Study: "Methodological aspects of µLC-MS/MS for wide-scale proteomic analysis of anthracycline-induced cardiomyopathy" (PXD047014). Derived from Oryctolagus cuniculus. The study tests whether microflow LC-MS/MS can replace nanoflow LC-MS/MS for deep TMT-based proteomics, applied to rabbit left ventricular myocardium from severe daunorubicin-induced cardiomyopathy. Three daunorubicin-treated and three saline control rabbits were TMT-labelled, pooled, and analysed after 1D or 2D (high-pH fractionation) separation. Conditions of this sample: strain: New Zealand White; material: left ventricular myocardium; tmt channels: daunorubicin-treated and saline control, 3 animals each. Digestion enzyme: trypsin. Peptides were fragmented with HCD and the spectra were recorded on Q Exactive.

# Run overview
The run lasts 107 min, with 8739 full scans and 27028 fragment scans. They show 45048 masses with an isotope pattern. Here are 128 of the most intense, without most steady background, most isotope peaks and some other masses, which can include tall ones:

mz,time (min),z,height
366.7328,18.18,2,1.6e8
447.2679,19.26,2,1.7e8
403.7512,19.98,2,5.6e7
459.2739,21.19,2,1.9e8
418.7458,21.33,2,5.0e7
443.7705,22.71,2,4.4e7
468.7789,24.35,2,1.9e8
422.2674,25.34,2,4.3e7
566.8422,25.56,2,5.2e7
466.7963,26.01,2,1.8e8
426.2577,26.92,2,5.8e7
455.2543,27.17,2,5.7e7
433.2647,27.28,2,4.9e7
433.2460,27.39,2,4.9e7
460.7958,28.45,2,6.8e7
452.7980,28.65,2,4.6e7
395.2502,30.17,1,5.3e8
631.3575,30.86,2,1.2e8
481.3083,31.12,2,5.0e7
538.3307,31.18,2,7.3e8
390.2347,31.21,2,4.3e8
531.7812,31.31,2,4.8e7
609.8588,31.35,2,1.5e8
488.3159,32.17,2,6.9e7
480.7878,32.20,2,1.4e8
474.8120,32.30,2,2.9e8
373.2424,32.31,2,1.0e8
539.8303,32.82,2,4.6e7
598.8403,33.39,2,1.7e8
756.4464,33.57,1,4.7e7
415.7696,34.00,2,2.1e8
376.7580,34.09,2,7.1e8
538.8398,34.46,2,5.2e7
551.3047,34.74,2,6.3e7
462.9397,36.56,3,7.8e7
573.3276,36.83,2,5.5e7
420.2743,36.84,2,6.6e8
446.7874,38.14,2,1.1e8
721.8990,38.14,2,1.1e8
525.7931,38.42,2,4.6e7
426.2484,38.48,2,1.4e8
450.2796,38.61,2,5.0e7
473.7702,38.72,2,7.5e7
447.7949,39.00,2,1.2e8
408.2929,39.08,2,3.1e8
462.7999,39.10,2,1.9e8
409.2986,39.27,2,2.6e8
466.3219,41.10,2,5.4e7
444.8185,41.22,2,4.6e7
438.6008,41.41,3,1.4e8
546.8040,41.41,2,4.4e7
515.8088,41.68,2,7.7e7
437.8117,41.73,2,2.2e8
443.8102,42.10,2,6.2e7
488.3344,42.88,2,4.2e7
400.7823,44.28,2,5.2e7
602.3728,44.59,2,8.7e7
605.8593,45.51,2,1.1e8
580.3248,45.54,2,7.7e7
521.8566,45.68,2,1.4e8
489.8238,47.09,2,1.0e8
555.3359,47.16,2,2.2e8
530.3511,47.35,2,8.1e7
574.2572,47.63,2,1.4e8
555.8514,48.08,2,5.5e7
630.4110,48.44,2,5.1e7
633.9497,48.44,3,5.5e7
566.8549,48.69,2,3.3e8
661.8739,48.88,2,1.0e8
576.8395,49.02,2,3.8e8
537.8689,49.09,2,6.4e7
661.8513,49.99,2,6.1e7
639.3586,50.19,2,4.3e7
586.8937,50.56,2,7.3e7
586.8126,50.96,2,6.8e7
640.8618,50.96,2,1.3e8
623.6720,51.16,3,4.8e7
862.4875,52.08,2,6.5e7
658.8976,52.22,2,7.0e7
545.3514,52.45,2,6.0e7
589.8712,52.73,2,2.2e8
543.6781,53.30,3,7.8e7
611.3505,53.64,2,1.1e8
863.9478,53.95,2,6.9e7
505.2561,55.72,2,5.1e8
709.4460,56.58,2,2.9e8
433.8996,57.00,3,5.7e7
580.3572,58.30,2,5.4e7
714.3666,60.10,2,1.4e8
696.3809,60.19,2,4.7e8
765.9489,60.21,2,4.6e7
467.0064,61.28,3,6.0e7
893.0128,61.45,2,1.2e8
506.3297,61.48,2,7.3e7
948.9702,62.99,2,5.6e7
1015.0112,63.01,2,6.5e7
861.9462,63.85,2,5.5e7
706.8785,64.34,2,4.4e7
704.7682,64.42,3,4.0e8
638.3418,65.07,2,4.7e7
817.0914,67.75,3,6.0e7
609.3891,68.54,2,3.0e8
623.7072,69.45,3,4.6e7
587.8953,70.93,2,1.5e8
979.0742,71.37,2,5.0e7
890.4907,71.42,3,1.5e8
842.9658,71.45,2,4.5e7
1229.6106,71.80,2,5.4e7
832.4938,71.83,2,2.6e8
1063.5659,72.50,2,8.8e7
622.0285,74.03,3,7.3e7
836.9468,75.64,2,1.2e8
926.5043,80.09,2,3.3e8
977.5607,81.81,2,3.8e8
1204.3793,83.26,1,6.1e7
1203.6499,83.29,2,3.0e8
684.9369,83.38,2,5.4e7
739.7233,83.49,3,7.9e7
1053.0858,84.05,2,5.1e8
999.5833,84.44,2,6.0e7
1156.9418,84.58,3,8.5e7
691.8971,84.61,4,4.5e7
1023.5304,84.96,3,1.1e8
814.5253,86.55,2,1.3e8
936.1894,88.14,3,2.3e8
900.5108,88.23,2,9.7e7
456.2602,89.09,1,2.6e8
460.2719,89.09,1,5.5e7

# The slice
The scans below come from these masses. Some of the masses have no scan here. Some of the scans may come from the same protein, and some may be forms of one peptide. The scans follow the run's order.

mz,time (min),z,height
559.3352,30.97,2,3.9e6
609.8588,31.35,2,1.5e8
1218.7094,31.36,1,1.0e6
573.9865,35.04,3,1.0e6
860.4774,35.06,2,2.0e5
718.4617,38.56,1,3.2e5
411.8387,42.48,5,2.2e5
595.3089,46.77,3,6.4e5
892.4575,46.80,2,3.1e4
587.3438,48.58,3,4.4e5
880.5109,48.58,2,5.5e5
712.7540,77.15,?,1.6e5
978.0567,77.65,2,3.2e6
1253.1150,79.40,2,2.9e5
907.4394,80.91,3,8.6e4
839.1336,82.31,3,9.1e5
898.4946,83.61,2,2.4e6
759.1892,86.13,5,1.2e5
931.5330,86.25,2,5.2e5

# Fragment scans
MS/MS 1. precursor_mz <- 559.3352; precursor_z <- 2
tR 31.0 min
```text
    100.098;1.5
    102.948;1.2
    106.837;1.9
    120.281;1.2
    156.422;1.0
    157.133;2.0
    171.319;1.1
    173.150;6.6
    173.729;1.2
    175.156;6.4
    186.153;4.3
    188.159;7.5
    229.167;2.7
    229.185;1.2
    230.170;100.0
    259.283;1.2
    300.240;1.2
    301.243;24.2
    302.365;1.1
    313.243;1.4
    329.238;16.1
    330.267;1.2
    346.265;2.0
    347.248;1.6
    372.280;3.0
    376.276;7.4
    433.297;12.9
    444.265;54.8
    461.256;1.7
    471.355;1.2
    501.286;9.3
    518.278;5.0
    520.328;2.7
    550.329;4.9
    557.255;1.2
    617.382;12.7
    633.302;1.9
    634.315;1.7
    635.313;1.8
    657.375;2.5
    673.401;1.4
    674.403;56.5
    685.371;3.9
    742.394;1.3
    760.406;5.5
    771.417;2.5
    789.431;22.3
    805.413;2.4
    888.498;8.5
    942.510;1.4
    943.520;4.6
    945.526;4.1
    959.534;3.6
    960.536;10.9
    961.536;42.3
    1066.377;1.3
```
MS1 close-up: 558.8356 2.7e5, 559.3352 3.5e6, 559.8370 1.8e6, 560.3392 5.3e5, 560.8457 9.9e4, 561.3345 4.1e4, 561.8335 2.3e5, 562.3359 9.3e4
Identified fragments:
376.276 y1 +K[TMT6plex]
433.297 y2 +G
520.328 y3 +S
617.382 y4 +P
674.403 y5 +G
789.431 y6 +D
329.238 b1 +[TMT6plex]-V
444.265 b2 +D
501.286 b3 +G
685.371 b5 +PS
742.394 b6 +G
657.375 y5-NH3
771.417 y6-H2O
301.243 a1
550.329 p-H2O++
230.170 cleaved tag
Candidate: [TMT6plex]-VDGPSGK[TMT6plex] (99%)

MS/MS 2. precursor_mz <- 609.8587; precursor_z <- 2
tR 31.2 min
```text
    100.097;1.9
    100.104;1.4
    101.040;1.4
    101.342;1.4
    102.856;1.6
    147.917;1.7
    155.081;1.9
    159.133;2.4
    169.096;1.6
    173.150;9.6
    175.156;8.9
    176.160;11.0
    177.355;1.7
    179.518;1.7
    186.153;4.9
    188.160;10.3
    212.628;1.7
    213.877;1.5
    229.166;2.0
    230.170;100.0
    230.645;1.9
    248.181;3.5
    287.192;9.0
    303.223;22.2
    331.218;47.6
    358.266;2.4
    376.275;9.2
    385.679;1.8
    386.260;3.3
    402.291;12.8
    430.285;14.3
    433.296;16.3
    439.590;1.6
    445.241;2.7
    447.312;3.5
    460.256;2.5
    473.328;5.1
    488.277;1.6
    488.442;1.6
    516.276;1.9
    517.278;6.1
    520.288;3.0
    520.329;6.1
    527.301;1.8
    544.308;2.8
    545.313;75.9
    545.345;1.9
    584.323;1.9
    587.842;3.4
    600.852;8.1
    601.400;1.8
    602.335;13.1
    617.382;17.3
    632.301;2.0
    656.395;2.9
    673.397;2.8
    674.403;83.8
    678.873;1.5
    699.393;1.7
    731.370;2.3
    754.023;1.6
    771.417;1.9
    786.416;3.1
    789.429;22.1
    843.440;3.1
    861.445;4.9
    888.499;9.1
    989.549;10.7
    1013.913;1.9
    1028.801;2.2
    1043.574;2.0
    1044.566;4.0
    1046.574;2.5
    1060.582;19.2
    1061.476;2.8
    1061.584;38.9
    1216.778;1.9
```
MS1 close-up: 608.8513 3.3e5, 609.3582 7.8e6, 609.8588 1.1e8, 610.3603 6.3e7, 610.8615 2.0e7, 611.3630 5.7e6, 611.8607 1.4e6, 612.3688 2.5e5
Compared with scan 1, this peptide measures about 101.05 Da heavier. Shared peaks include scan 1's y1, y2, y3, y4, y5 and y6. Moved by the same mass: that scan's b1 to 430.285 (b2 here), b2 to 545.313 (b3 here), b3 to 602.335 (b4 here), b5 to 786.416 (b6 here), b6 to 843.440 (b7 here).
Identified fragments:
376.275 y1 +K[TMT6plex]
433.296 y2 +G
520.329 y3 +S
617.382 y4 +P
674.403 y5 +G
789.429 y6 +D
888.499 y7 +V
331.218 b1 +[TMT6plex]-T
430.285 b2 +V
545.313 b3 +D
602.335 b4 +G
699.393 b5 +P
786.416 b6 +S
843.440 b7 +G
358.266 y1-H2O
656.395 y5-H2O
771.417 y6-H2O
527.301 b3-H2O
584.323 b4-H2O
303.223 a1
402.291 a2
600.852 p-H2O++
155.081 int(GP)
230.170 cleaved tag
Candidate: [TMT6plex]-TVDGPSGK[TMT6plex] (99%)

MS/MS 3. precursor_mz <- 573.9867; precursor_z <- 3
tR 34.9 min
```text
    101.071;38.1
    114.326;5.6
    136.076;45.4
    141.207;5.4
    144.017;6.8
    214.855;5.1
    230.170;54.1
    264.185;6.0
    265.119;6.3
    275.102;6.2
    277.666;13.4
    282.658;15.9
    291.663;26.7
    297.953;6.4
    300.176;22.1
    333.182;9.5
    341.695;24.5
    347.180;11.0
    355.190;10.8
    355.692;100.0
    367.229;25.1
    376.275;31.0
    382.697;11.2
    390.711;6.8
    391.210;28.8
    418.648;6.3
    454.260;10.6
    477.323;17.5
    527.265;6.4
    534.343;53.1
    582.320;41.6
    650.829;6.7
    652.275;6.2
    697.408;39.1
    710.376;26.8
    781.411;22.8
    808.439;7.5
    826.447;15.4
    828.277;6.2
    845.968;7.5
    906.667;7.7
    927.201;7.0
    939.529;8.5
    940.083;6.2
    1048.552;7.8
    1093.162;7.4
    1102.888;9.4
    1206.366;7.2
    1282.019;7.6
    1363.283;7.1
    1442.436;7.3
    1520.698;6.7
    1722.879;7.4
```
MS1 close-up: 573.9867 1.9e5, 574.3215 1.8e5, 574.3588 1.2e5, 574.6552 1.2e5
Identified fragments:
376.275 y1 +K[TMT6plex]
477.323 y2 +T
534.343 y3 +G
697.408 y4 +Y
826.447 y5 +E
939.529 y6 +L
367.229 b1 +[TMT6plex]-H
454.260 b2 +S
582.320 b3 +Q
291.663 b3++
710.376 b4 +Q
355.692 b4++
781.411 b5 +A
391.210 b5++
808.439 y5-H2O
282.658 b3-H2O++
347.180 b4-NH3++
382.697 b5-NH3++
101.071 imm Q
136.076 imm Y
230.170 cleaved tag
Candidate: [TMT6plex]-HSQQALEYGTK[TMT6plex] (99%)

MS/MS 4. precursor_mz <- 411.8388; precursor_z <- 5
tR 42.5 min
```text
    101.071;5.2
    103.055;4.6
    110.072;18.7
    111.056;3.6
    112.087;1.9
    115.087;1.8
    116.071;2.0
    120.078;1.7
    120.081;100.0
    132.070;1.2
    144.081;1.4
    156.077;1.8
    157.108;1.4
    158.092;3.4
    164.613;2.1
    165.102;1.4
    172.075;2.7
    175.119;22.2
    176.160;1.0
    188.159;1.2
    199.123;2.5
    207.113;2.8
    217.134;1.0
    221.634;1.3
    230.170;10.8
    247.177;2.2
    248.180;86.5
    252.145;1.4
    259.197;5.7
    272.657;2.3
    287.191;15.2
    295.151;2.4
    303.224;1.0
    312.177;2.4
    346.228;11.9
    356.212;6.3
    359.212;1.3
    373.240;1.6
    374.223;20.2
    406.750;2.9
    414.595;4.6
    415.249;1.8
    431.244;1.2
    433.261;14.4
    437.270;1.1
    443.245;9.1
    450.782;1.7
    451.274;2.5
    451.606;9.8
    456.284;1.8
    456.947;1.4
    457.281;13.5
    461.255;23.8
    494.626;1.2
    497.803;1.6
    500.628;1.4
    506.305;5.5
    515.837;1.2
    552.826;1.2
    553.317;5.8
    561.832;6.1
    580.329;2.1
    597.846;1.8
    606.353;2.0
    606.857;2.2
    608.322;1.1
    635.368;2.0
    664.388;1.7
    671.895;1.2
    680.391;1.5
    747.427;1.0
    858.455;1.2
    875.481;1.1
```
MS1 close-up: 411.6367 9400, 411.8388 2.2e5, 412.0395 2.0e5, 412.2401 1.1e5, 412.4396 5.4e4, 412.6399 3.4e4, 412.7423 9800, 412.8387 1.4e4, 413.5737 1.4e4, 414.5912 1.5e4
Identified fragments:
175.119 y1 +R
287.191 b1 +[TMT6plex]-G
374.223 b2 +S
461.255 b3 +S
157.108 y1-H2O
158.092 y1-NH3
356.212 b2-H2O
443.245 b3-H2O
259.197 a1
346.228 a2
433.261 a3
101.071 imm Q
112.087 imm R-NH3
120.081 imm F
230.170 cleaved tag
Candidate: [TMT6plex]-GSSRMLSLRFFLQQR (30%)

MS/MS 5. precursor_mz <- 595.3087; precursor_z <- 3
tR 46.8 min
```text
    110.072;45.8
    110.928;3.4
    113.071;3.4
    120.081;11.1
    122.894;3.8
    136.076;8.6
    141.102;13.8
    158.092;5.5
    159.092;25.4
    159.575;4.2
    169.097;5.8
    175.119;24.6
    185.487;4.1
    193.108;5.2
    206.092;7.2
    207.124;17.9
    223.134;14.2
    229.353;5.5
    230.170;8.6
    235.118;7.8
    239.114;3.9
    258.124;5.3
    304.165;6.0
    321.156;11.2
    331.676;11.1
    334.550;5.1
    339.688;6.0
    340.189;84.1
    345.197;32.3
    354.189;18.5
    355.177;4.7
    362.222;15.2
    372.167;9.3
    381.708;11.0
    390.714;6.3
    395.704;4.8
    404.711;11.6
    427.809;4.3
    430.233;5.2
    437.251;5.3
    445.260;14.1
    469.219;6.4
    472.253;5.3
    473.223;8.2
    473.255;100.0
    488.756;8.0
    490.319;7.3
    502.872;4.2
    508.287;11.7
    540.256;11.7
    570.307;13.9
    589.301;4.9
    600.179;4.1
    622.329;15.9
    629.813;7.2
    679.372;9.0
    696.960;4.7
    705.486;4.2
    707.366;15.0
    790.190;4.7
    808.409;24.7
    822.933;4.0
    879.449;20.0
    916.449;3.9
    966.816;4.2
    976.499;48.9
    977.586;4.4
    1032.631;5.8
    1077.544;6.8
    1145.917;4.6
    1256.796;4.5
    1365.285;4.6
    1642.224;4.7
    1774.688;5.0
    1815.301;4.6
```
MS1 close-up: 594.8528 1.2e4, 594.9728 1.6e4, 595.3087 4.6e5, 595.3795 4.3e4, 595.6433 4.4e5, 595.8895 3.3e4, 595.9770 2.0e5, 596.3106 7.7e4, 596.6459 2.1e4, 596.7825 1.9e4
Identified fragments:
175.119 y1 +R
437.251 y3 +VY
508.287 y4 +A
622.329 y5 +N
879.449 y7 +AW
1077.544 y9 +TP
345.197 b1 +[TMT6plex]-D
473.255 b2 +Q
570.307 b3 +P
707.366 b4 +H
354.189 b4++
808.409 b5 +T
404.711 b5++
976.499 b7 +PA
488.756 b7++
158.092 y1-NH3
321.156 y2-NH3
395.704 b5-H2O++
629.813 b9-H2O++
445.260 a2
679.372 a4
589.301 p-H2O+++
141.102 int(PA-CO)
169.097 int(PA)
207.124 int(PH-CO)
235.118 int(PH)
239.114 int(HT)
258.124 int(AW)
355.177 int(PAW)
372.167 int(AWN)
469.219 int(PAWN)
540.256 int(PAWNA)
110.072 imm H
136.076 imm Y
159.092 imm W
230.170 cleaved tag
Candidate: [TMT6plex]-DQPHTPAWNAVYR (99%)

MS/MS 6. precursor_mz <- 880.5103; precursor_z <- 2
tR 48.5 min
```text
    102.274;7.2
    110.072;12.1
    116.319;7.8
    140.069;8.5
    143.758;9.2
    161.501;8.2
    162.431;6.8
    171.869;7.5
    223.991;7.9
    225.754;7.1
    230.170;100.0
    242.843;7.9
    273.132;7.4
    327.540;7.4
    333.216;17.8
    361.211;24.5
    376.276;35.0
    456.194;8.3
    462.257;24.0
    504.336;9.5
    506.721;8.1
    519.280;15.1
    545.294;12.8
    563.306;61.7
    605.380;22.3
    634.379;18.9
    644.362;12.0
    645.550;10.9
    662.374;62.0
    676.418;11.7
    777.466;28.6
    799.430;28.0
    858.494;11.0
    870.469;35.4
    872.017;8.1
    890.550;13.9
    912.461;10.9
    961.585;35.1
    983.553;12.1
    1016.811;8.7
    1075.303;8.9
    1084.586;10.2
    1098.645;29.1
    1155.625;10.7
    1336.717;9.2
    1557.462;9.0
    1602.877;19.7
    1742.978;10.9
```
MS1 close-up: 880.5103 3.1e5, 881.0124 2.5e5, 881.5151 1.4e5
Identified fragments:
376.276 y1 +K[TMT6plex]
504.336 y2 +Q
605.380 y3 +T
676.418 y4 +A
777.466 y5 +T
890.550 y6 +I
961.585 y7 +A
1098.645 y8 +H
361.211 b1 +[TMT6plex]-M
462.257 b2 +T
563.306 b3 +T
662.374 b4 +V
799.430 b5 +H
870.469 b6 +A
983.553 b7 +I
545.294 b3-H2O
644.362 b4-H2O
333.216 a1
634.379 a4
110.072 imm H
230.170 cleaved tag
Candidate: [TMT6plex]-MTTVHAITATQK[TMT6plex] (99%)

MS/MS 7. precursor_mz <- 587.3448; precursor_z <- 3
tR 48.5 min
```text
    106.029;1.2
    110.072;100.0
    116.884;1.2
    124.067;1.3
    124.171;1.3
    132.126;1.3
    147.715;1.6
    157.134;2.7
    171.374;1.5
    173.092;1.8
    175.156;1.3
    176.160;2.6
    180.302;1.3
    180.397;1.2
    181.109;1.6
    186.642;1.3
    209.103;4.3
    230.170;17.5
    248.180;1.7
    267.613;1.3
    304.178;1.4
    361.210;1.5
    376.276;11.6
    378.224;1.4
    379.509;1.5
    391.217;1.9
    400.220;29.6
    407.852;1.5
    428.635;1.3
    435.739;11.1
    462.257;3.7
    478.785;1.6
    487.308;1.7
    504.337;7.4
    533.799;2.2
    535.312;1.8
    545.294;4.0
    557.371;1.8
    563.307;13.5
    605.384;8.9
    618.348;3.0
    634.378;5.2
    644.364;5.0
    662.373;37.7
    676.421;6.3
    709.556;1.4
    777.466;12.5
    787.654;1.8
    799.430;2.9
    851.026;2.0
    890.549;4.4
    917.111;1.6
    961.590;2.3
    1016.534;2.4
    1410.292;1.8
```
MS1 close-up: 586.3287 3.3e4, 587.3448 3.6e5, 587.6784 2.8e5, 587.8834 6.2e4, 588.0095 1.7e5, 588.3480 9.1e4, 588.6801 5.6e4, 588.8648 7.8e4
Same neutral mass as scan 6, at another charge and at about the same time. Recurring here: that scan's b5, y1, y2, y3, y4, y5, y6 and y7.
Identified fragments:
376.276 y1 +K[TMT6plex]
504.337 y2 +Q
605.384 y3 +T
676.421 y4 +A
777.466 y5 +T
890.549 y6 +I
961.590 y7 +A
361.210 b1 +[TMT6plex]-M
462.257 b2 +T
563.307 b3 +T
662.373 b4 +V
799.430 b5 +H
400.220 b5++
435.739 b6++ +A
487.308 y2-NH3
545.294 b3-H2O
644.364 b4-H2O
391.217 b5-H2O++
533.799 b8-H2O++
535.312 a3
634.378 a4
173.092 int(TA)
181.109 int(HA-CO)
209.103 int(HA)
110.072 imm H
230.170 cleaved tag
Candidate: [TMT6plex]-MTTVHAITATQK[TMT6plex] (99%)

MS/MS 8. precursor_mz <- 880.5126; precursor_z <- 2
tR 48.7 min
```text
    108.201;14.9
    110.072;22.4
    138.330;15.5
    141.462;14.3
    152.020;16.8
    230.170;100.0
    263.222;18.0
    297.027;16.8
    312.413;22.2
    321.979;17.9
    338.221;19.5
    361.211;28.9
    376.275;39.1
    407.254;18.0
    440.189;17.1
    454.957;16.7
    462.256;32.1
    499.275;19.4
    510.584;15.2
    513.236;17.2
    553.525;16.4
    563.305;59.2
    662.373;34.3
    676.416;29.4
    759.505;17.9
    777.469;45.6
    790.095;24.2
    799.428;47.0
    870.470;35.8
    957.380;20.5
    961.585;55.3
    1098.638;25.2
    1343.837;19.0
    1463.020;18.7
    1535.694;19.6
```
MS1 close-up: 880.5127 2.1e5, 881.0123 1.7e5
Same neutral mass as scan 7, in a different charge state and at about the same time. Recurring here: scan 7's b2, b3, b4, b5, y1, y4, y5 and y7.
Identified fragments:
376.275 y1 +K[TMT6plex]
676.416 y4 +ATQ
777.469 y5 +T
961.585 y7 +AI
1098.638 y8 +H
361.211 b1 +[TMT6plex]-M
462.256 b2 +T
563.305 b3 +T
662.373 b4 +V
799.428 b5 +H
870.470 b6 +A
110.072 imm H
230.170 cleaved tag
Candidate: [TMT6plex]-MTTVHAITATQK[TMT6plex] (99%)

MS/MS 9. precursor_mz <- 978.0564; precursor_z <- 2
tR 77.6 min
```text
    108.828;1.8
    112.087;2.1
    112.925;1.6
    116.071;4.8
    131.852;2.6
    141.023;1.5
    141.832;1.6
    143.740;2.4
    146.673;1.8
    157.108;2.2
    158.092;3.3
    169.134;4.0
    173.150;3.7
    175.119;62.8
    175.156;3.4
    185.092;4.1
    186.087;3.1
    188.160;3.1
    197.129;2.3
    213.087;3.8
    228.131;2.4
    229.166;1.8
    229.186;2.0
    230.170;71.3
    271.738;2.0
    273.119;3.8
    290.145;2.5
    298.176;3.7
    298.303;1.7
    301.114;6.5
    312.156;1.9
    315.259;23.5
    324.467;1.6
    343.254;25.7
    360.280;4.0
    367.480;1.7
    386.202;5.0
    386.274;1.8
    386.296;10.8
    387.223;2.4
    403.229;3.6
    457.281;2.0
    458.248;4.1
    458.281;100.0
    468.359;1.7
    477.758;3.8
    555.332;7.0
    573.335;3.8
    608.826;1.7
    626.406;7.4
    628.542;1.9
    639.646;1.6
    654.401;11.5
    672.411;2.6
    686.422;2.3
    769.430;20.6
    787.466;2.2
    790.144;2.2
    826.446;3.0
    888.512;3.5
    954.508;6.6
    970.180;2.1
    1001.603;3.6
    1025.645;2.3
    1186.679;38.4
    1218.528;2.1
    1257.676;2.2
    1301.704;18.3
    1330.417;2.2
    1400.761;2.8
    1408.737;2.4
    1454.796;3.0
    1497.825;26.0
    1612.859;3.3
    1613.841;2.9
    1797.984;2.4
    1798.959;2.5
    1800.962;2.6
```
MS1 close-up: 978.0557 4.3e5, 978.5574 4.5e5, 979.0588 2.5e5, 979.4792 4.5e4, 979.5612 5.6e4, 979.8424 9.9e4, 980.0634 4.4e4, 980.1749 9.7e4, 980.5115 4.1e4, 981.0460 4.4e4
Identified fragments:
175.119 y1 +R
290.145 y2 +D
403.229 y3 +L
573.335 y5 +AV
686.422 y6 +I
787.466 y7 +T
888.512 y8 +T
1001.603 y9 +I
1186.679 y11 +GQ
1301.704 y12 +N[Deamidated]
1400.761 y13 +V
1497.825 y14 +P
1612.859 y15 +D
343.254 b1 +[TMT6plex]-I
458.281 b2 +D
555.332 b3 +P
654.401 b4 +V
769.430 b5 +N[Deamidated]
826.446 b6 +G
954.508 b7 +Q
157.108 y1-H2O
158.092 y1-NH3
273.119 y2-NH3
386.202 y3-NH3
315.259 a1
626.406 a4
169.134 int(PV-CO)
185.092 int(DP-CO)
186.087 int(GQ)
197.129 int(PV)
213.087 int(DP)
301.114 int(N[Deamidated]GQ)
312.156 int(DPV)
387.223 int(TTIA)
112.087 imm R-NH3
230.170 cleaved tag
Candidate: [TMT6plex]-IDPVN[Deamidated]GQITTIAVLDR (99%)

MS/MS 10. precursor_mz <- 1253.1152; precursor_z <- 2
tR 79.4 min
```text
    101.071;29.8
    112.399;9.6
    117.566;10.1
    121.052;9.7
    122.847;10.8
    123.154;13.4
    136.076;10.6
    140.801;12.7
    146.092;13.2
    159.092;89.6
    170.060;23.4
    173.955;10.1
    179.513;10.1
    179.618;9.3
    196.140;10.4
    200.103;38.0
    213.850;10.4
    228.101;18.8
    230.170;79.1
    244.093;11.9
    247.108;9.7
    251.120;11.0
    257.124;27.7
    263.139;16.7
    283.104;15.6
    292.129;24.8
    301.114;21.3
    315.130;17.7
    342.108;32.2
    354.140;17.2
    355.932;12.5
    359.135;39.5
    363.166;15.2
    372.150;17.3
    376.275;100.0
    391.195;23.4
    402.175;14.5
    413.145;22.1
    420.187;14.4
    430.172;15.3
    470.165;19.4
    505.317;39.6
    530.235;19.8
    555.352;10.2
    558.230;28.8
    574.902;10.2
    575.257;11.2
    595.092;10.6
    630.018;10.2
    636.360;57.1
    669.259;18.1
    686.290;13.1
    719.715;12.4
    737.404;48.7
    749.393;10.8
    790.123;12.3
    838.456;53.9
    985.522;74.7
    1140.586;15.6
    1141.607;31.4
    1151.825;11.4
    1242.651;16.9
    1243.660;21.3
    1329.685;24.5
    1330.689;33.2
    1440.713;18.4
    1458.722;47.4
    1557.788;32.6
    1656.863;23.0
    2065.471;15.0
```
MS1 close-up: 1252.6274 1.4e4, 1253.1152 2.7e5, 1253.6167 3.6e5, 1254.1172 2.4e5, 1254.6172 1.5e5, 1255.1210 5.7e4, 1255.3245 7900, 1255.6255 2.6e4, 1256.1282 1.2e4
Identified fragments:
376.275 y1 +K[TMT6plex]
505.317 y2 +E
636.360 y3 +M
737.404 y4 +T
838.456 y5 +T
985.522 y6 +F
1141.607 y8 +GV
1242.651 y9 +T
1329.685 y10 +S
1458.722 y11 +E
1557.788 y12 +V
1656.863 y13 +V
359.135 b3 +WGD
430.172 b4 +A
558.230 b6 +GA
686.290 b7 +Q
1440.713 y11-H2O
669.259 b7-NH3
402.175 a4
530.235 a6
200.103 int(AQ)
244.093 int(GDA)
257.124 int(GAQ)
263.139 int(YV)
292.129 int(QY)
301.114 int(GDAG)
315.130 int(DAGA)
363.166 int(AQY)
391.195 int(QYV)
420.187 int(GAQY)
101.071 imm Q
136.076 imm Y
159.092 imm W
230.170 cleaved tag
1243.660 y9 M+1
1330.689 y10 M+1
Candidate: WGDAGAQYVVESTGVFTTMEK[TMT6plex] (99%)

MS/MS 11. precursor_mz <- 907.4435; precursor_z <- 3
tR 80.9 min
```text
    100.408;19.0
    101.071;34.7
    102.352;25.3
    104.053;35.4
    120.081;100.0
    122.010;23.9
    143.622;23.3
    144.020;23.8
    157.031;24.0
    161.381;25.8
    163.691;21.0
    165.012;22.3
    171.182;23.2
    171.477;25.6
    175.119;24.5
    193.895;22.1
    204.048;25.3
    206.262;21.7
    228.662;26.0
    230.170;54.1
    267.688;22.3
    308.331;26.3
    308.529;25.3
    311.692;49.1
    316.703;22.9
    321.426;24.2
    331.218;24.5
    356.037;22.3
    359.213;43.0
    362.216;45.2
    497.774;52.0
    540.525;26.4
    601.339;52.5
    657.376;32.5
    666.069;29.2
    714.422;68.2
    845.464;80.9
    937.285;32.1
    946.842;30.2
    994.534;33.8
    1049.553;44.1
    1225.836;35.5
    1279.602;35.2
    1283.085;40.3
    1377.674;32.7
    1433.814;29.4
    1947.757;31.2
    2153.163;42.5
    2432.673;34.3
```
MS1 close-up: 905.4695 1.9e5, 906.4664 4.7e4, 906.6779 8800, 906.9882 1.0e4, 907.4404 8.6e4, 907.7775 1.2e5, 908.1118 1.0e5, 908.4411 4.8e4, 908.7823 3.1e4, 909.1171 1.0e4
Identified fragments:
175.119 y1 +R
311.692 y5++
362.216 y6++ +T
994.534 y9 +AAE
497.774 y9++
359.213 b1 +[TMT6plex]-E
601.339 b3 +LE
714.422 b4 +L
845.464 b5 +M
1049.553 b7 +FG
1377.674 y13-NH3
331.218 a1
101.071 imm Q
104.053 imm M
120.081 imm F
230.170 cleaved tag
Candidate: [TMT6plex]-ELELMFGC[Methylthio]QVEGDAAETPPRPR (90%)

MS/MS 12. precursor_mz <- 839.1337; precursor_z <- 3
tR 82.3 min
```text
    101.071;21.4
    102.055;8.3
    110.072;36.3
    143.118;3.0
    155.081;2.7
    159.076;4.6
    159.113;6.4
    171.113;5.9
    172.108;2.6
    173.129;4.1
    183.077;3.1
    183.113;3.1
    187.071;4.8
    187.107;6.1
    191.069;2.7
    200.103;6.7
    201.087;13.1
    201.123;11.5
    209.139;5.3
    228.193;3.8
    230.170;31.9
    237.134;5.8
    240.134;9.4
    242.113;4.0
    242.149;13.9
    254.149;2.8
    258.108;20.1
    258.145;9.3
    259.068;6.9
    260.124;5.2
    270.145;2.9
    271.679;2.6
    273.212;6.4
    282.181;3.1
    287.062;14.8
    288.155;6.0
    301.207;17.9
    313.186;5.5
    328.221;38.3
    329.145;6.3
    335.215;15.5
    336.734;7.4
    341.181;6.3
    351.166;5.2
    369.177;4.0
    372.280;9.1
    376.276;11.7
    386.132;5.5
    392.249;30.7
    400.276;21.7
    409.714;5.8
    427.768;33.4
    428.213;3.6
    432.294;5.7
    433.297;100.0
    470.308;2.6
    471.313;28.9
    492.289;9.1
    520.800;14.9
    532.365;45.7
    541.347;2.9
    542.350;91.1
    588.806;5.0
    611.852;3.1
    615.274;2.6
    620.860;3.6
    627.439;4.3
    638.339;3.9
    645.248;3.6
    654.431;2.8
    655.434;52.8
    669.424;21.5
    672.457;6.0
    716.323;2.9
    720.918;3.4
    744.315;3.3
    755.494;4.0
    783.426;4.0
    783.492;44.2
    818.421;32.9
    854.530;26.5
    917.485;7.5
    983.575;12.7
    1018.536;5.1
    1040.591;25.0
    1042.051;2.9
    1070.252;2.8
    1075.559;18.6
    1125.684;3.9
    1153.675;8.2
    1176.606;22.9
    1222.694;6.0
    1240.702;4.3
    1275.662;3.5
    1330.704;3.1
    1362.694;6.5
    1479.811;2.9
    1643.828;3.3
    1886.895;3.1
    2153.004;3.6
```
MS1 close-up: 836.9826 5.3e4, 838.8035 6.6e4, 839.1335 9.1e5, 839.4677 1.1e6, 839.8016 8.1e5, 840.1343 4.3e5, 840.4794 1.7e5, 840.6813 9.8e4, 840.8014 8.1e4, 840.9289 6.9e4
Identified fragments:
376.276 y1 +K[TMT6plex]
433.297 y2 +G
532.365 y3 +V
669.424 y4 +H
335.215 y4++
818.421 y5 +C[Methylthio]
409.714 y5++
917.485 y6 +V
1018.536 y7 +T
1075.559 y8 +G
1176.606 y9 +T
588.806 y9++
1275.662 y10 +V
638.339 y10++
1362.694 y11 +S
301.207 b1 +[TMT6plex]-A
400.276 b2 +V
471.313 b3 +A
542.350 b4 +A
655.434 b5 +L
783.492 b6 +Q
854.530 b7 +A
983.575 b8 +E
1040.591 b9 +G
1153.675 b10 +L
1240.702 b11 +S
1042.051 b19++
1222.694 b11-H2O
273.212 a1
372.280 a2
627.439 a5
755.494 a6
1125.684 a10
143.118 int(VA-CO)
159.076 int(TG)
159.113 int(SV-CO)
171.113 int(VA)
172.108 int(QA-CO)
173.129 int(LS-CO)
183.077 int(AE-H2O)
183.113 int(LS-H2O)
187.071 int(EG)
187.107 int(SV)
200.103 int(QA)
201.087 int(AE)
201.123 int(LS)
209.139 int(HV-CO)
237.134 int(HV)
240.134 int(GLS-H2O)
242.113 int(TGT-H2O)
242.149 int(LQ)
258.108 int(AEG)
258.145 int(GLS)
259.068 int(C[Methylthio]H-CO)
260.124 int(TGT)
270.145 int(SVT-H2O)
287.062 int(C[Methylthio]H)
288.155 int(SVT)
313.186 int(ALQ)
329.145 int(QAE)
386.132 int(VC[Methylthio]H)
101.071 imm Q
102.055 imm E
110.072 imm H
230.170 cleaved tag
Candidate: [TMT6plex]-AVAALQAEGLSVTGTVC[Methylthio]HVGK[TMT6plex] (99%)

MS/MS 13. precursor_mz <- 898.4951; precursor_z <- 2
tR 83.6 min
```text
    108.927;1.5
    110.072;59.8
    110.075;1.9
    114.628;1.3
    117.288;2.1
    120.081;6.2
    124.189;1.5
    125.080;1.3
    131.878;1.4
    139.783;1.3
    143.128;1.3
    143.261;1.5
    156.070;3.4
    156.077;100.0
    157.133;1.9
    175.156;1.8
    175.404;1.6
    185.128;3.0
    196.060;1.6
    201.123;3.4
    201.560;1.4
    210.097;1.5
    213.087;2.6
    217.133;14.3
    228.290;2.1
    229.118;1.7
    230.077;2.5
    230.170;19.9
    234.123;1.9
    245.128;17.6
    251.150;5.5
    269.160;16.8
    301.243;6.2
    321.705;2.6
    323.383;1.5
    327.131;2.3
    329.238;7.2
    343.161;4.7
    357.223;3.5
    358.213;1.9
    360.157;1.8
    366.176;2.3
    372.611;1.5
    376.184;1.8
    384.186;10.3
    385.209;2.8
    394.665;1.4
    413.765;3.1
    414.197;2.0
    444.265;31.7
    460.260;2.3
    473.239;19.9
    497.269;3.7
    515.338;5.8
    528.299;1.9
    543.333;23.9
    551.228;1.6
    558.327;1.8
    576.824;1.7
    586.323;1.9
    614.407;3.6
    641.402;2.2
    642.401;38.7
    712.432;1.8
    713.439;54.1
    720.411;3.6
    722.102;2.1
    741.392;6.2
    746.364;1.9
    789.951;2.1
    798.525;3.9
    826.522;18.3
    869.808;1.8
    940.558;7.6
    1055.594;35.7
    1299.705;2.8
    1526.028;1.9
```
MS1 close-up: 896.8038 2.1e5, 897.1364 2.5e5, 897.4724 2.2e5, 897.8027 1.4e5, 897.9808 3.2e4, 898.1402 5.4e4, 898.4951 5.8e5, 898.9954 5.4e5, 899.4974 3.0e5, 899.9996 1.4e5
Identified fragments:
156.077 y1 +H
269.160 y2 +L
384.186 y3 +D
497.269 y4 +I
741.392 y6 +PF
329.238 b1 +[TMT6plex]-V
444.265 b2 +D
543.333 b3 +V
642.401 b4 +V
713.439 b5 +A
826.522 b6 +I
940.558 b7 +N
1055.594 b8 +D
1299.705 b10 +PF
251.150 y2-H2O
366.176 y3-H2O
301.243 a1
515.338 a3
614.407 a4
798.525 a6
157.133 int(AI-CO)
185.128 int(AI)
201.123 int(ID-CO)
213.087 int(DP)
217.133 int(PF-CO)
229.118 int(ID)
230.077 int(ND)
245.128 int(PF)
327.131 int(NDP)
343.161 int(IND)
358.213 int(PFI)
360.157 int(DPF)
376.184 int(FID)
385.209 int(DVVA)
414.197 int(AIND)
473.239 int(DPFI)
586.323 int(PFIDL)
110.072 imm H
120.081 imm F
230.170 cleaved tag
Candidate: [TMT6plex]-VDVVAINDPFIDLH (99%)

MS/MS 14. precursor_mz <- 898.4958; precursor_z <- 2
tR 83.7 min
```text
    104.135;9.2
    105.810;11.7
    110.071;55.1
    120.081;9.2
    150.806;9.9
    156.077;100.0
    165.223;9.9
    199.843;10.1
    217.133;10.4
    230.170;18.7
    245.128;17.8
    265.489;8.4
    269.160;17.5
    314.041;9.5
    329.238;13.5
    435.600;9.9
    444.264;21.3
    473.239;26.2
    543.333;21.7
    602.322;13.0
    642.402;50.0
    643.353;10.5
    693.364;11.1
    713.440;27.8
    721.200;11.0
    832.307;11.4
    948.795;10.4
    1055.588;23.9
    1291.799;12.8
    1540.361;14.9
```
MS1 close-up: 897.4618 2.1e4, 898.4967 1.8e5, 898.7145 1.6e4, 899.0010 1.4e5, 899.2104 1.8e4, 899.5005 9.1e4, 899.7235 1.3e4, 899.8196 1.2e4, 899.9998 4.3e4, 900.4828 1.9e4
Same precursor as scan 13 and at about the same time. The peaks in common include that scan's b1, b2, b3, b4, b5, b8, y1 and y2.
Identified fragments:
156.077 y1 +H
269.160 y2 +L
329.238 b1 +[TMT6plex]-V
444.264 b2 +D
543.333 b3 +V
642.402 b4 +V
713.440 b5 +A
1055.588 b8 +IND
217.133 int(PF-CO)
245.128 int(PF)
473.239 int(DPFI)
110.071 imm H
120.081 imm F
230.170 cleaved tag
Candidate: [TMT6plex]-VDVVAINDPFIDLH (99%)

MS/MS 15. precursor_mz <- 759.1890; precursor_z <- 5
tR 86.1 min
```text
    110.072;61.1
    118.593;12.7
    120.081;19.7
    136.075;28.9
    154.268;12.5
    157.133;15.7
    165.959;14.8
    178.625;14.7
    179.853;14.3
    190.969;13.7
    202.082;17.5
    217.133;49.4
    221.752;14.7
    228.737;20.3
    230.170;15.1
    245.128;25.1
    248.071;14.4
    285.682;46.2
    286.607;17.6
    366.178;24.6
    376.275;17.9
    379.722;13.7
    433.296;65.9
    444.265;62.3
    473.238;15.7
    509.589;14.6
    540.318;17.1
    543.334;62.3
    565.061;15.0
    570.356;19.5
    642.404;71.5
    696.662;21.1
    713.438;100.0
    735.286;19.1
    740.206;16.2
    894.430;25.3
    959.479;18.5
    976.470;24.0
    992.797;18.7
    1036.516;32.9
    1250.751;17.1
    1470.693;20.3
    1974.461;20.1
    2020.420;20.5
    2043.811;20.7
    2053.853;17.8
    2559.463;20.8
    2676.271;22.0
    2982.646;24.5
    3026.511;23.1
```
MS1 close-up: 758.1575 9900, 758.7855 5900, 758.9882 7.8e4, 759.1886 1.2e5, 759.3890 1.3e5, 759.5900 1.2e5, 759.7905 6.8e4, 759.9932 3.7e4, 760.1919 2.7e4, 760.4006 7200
Relative to scan 14, the neutral mass is about 1995.93 Da heavier. Recurring here: that scan's b2, b3, b4 and b5.
Identified fragments:
376.275 y1 +K[TMT6plex]
433.296 y2 +G
570.356 y3 +H
285.682 y3++
379.722 y5++ +ST
1036.516 y7 +YD
444.265 b2 +[TMT6plex]-VD
543.334 b3 +V
642.404 b4 +V
713.438 b5 +A
217.133 int(PF-CO)
245.128 int(PF)
366.178 int(DLH)
473.238 int(DPFI)
110.072 imm H
120.081 imm F
136.075 imm Y
230.170 cleaved tag
Candidate: [TMT6plex]-VDVVAINDPFIDLHYMVYM[Oxidation]FQYDSTHGK[TMT6plex] (55%); [TMT6plex]-VDVVAINDPFIDLHYM[Oxidation]VYMFQYDSTHGK[TMT6plex] (35%)
Localization is not certain.

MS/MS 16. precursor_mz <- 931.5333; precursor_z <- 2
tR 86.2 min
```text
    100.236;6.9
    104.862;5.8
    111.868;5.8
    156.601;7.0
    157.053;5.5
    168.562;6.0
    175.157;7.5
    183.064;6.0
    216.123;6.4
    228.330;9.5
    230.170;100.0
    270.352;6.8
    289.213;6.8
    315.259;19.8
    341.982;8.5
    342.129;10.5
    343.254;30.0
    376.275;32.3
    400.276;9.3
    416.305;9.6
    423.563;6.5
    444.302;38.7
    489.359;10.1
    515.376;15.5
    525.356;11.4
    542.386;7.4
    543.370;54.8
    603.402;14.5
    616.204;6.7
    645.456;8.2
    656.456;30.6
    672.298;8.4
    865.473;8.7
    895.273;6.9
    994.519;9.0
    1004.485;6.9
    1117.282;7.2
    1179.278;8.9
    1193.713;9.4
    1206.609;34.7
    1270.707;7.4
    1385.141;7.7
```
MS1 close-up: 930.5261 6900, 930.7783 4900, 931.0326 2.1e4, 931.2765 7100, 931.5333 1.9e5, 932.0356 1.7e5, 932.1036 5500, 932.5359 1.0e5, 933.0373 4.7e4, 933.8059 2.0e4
Identified fragments:
376.275 y1 +K[TMT6plex]
489.359 y2 +L
603.402 y3 +N
994.519 y6 +ELC[Methylthio]
1206.609 y8 +PD
343.254 b1 +[TMT6plex]-L
444.302 b2 +T
543.370 b3 +V
656.456 b4 +L
525.356 b3-H2O
315.259 a1
416.305 a2
515.376 a3
342.129 int(PDE)
230.170 cleaved tag
Candidate: [TMT6plex]-LTVLPDELC[Methylthio]NLK[TMT6plex] (99%)

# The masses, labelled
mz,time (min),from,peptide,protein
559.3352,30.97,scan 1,[TMT6plex]-VDGPSGK[TMT6plex],GAPDH
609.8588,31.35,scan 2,[TMT6plex]-TVDGPSGK[TMT6plex],GAPDH
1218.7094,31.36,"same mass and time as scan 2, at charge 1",[TMT6plex]-TVDGPSGK[TMT6plex],GAPDH
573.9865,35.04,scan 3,[TMT6plex]-HSQQALEYGTK[TMT6plex],SUCLG1
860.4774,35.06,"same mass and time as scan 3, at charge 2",[TMT6plex]-HSQQALEYGTK[TMT6plex],SUCLG1
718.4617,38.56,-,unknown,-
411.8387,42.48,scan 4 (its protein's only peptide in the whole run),[TMT6plex]-GSSRMLSLRFFLQQR (only a guess),"SIPA1L3, if the peptide is right (rests on one peptide)"
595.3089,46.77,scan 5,[TMT6plex]-DQPHTPAWNAVYR,CDH2
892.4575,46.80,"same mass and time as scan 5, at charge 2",[TMT6plex]-DQPHTPAWNAVYR,CDH2
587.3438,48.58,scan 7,[TMT6plex]-MTTVHAITATQK[TMT6plex],GAPDH
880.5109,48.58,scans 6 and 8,[TMT6plex]-MTTVHAITATQK[TMT6plex],GAPDH
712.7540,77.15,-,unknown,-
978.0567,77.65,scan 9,[TMT6plex]-IDPVN[Deamidated]GQITTIAVLDR,CDH2
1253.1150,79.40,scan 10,WGDAGAQYVVESTGVFTTMEK[TMT6plex],a variant or close relative of GAPDH
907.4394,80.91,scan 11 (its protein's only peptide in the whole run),[TMT6plex]-ELELMFGC[Methylthio]QVEGDAAETPPRPR,MAP2K1 (rests on one peptide)
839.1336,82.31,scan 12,[TMT6plex]-AVAALQAEGLSVTGTVC[Methylthio]HVGK[TMT6plex],DHRS4
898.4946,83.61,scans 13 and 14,[TMT6plex]-VDVVAINDPFIDLH,GAPDH
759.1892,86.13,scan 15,[TMT6plex]-VDVVAINDPFIDLHYMVYM[Oxidation]FQYDSTHGK[TMT6plex] (site uncertain),GAPDH
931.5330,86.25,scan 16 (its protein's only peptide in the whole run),[TMT6plex]-LTVLPDELC[Methylthio]NLK[TMT6plex],LRRC57 (rests on one peptide)

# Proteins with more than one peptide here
- Scans 1, 2, 6, 7, 8, 10, 13, 14 and 15: 6 peptides of Glyceraldehyde-3-phosphate dehydrogenase (GAPDH, P46406) or of its close relatives.
- Scans 5 and 9: 2 peptides of Cadherin-2 (CDH2, B7NZB4). These scans cover residues 389-401 and 526-541 of its 886 residues.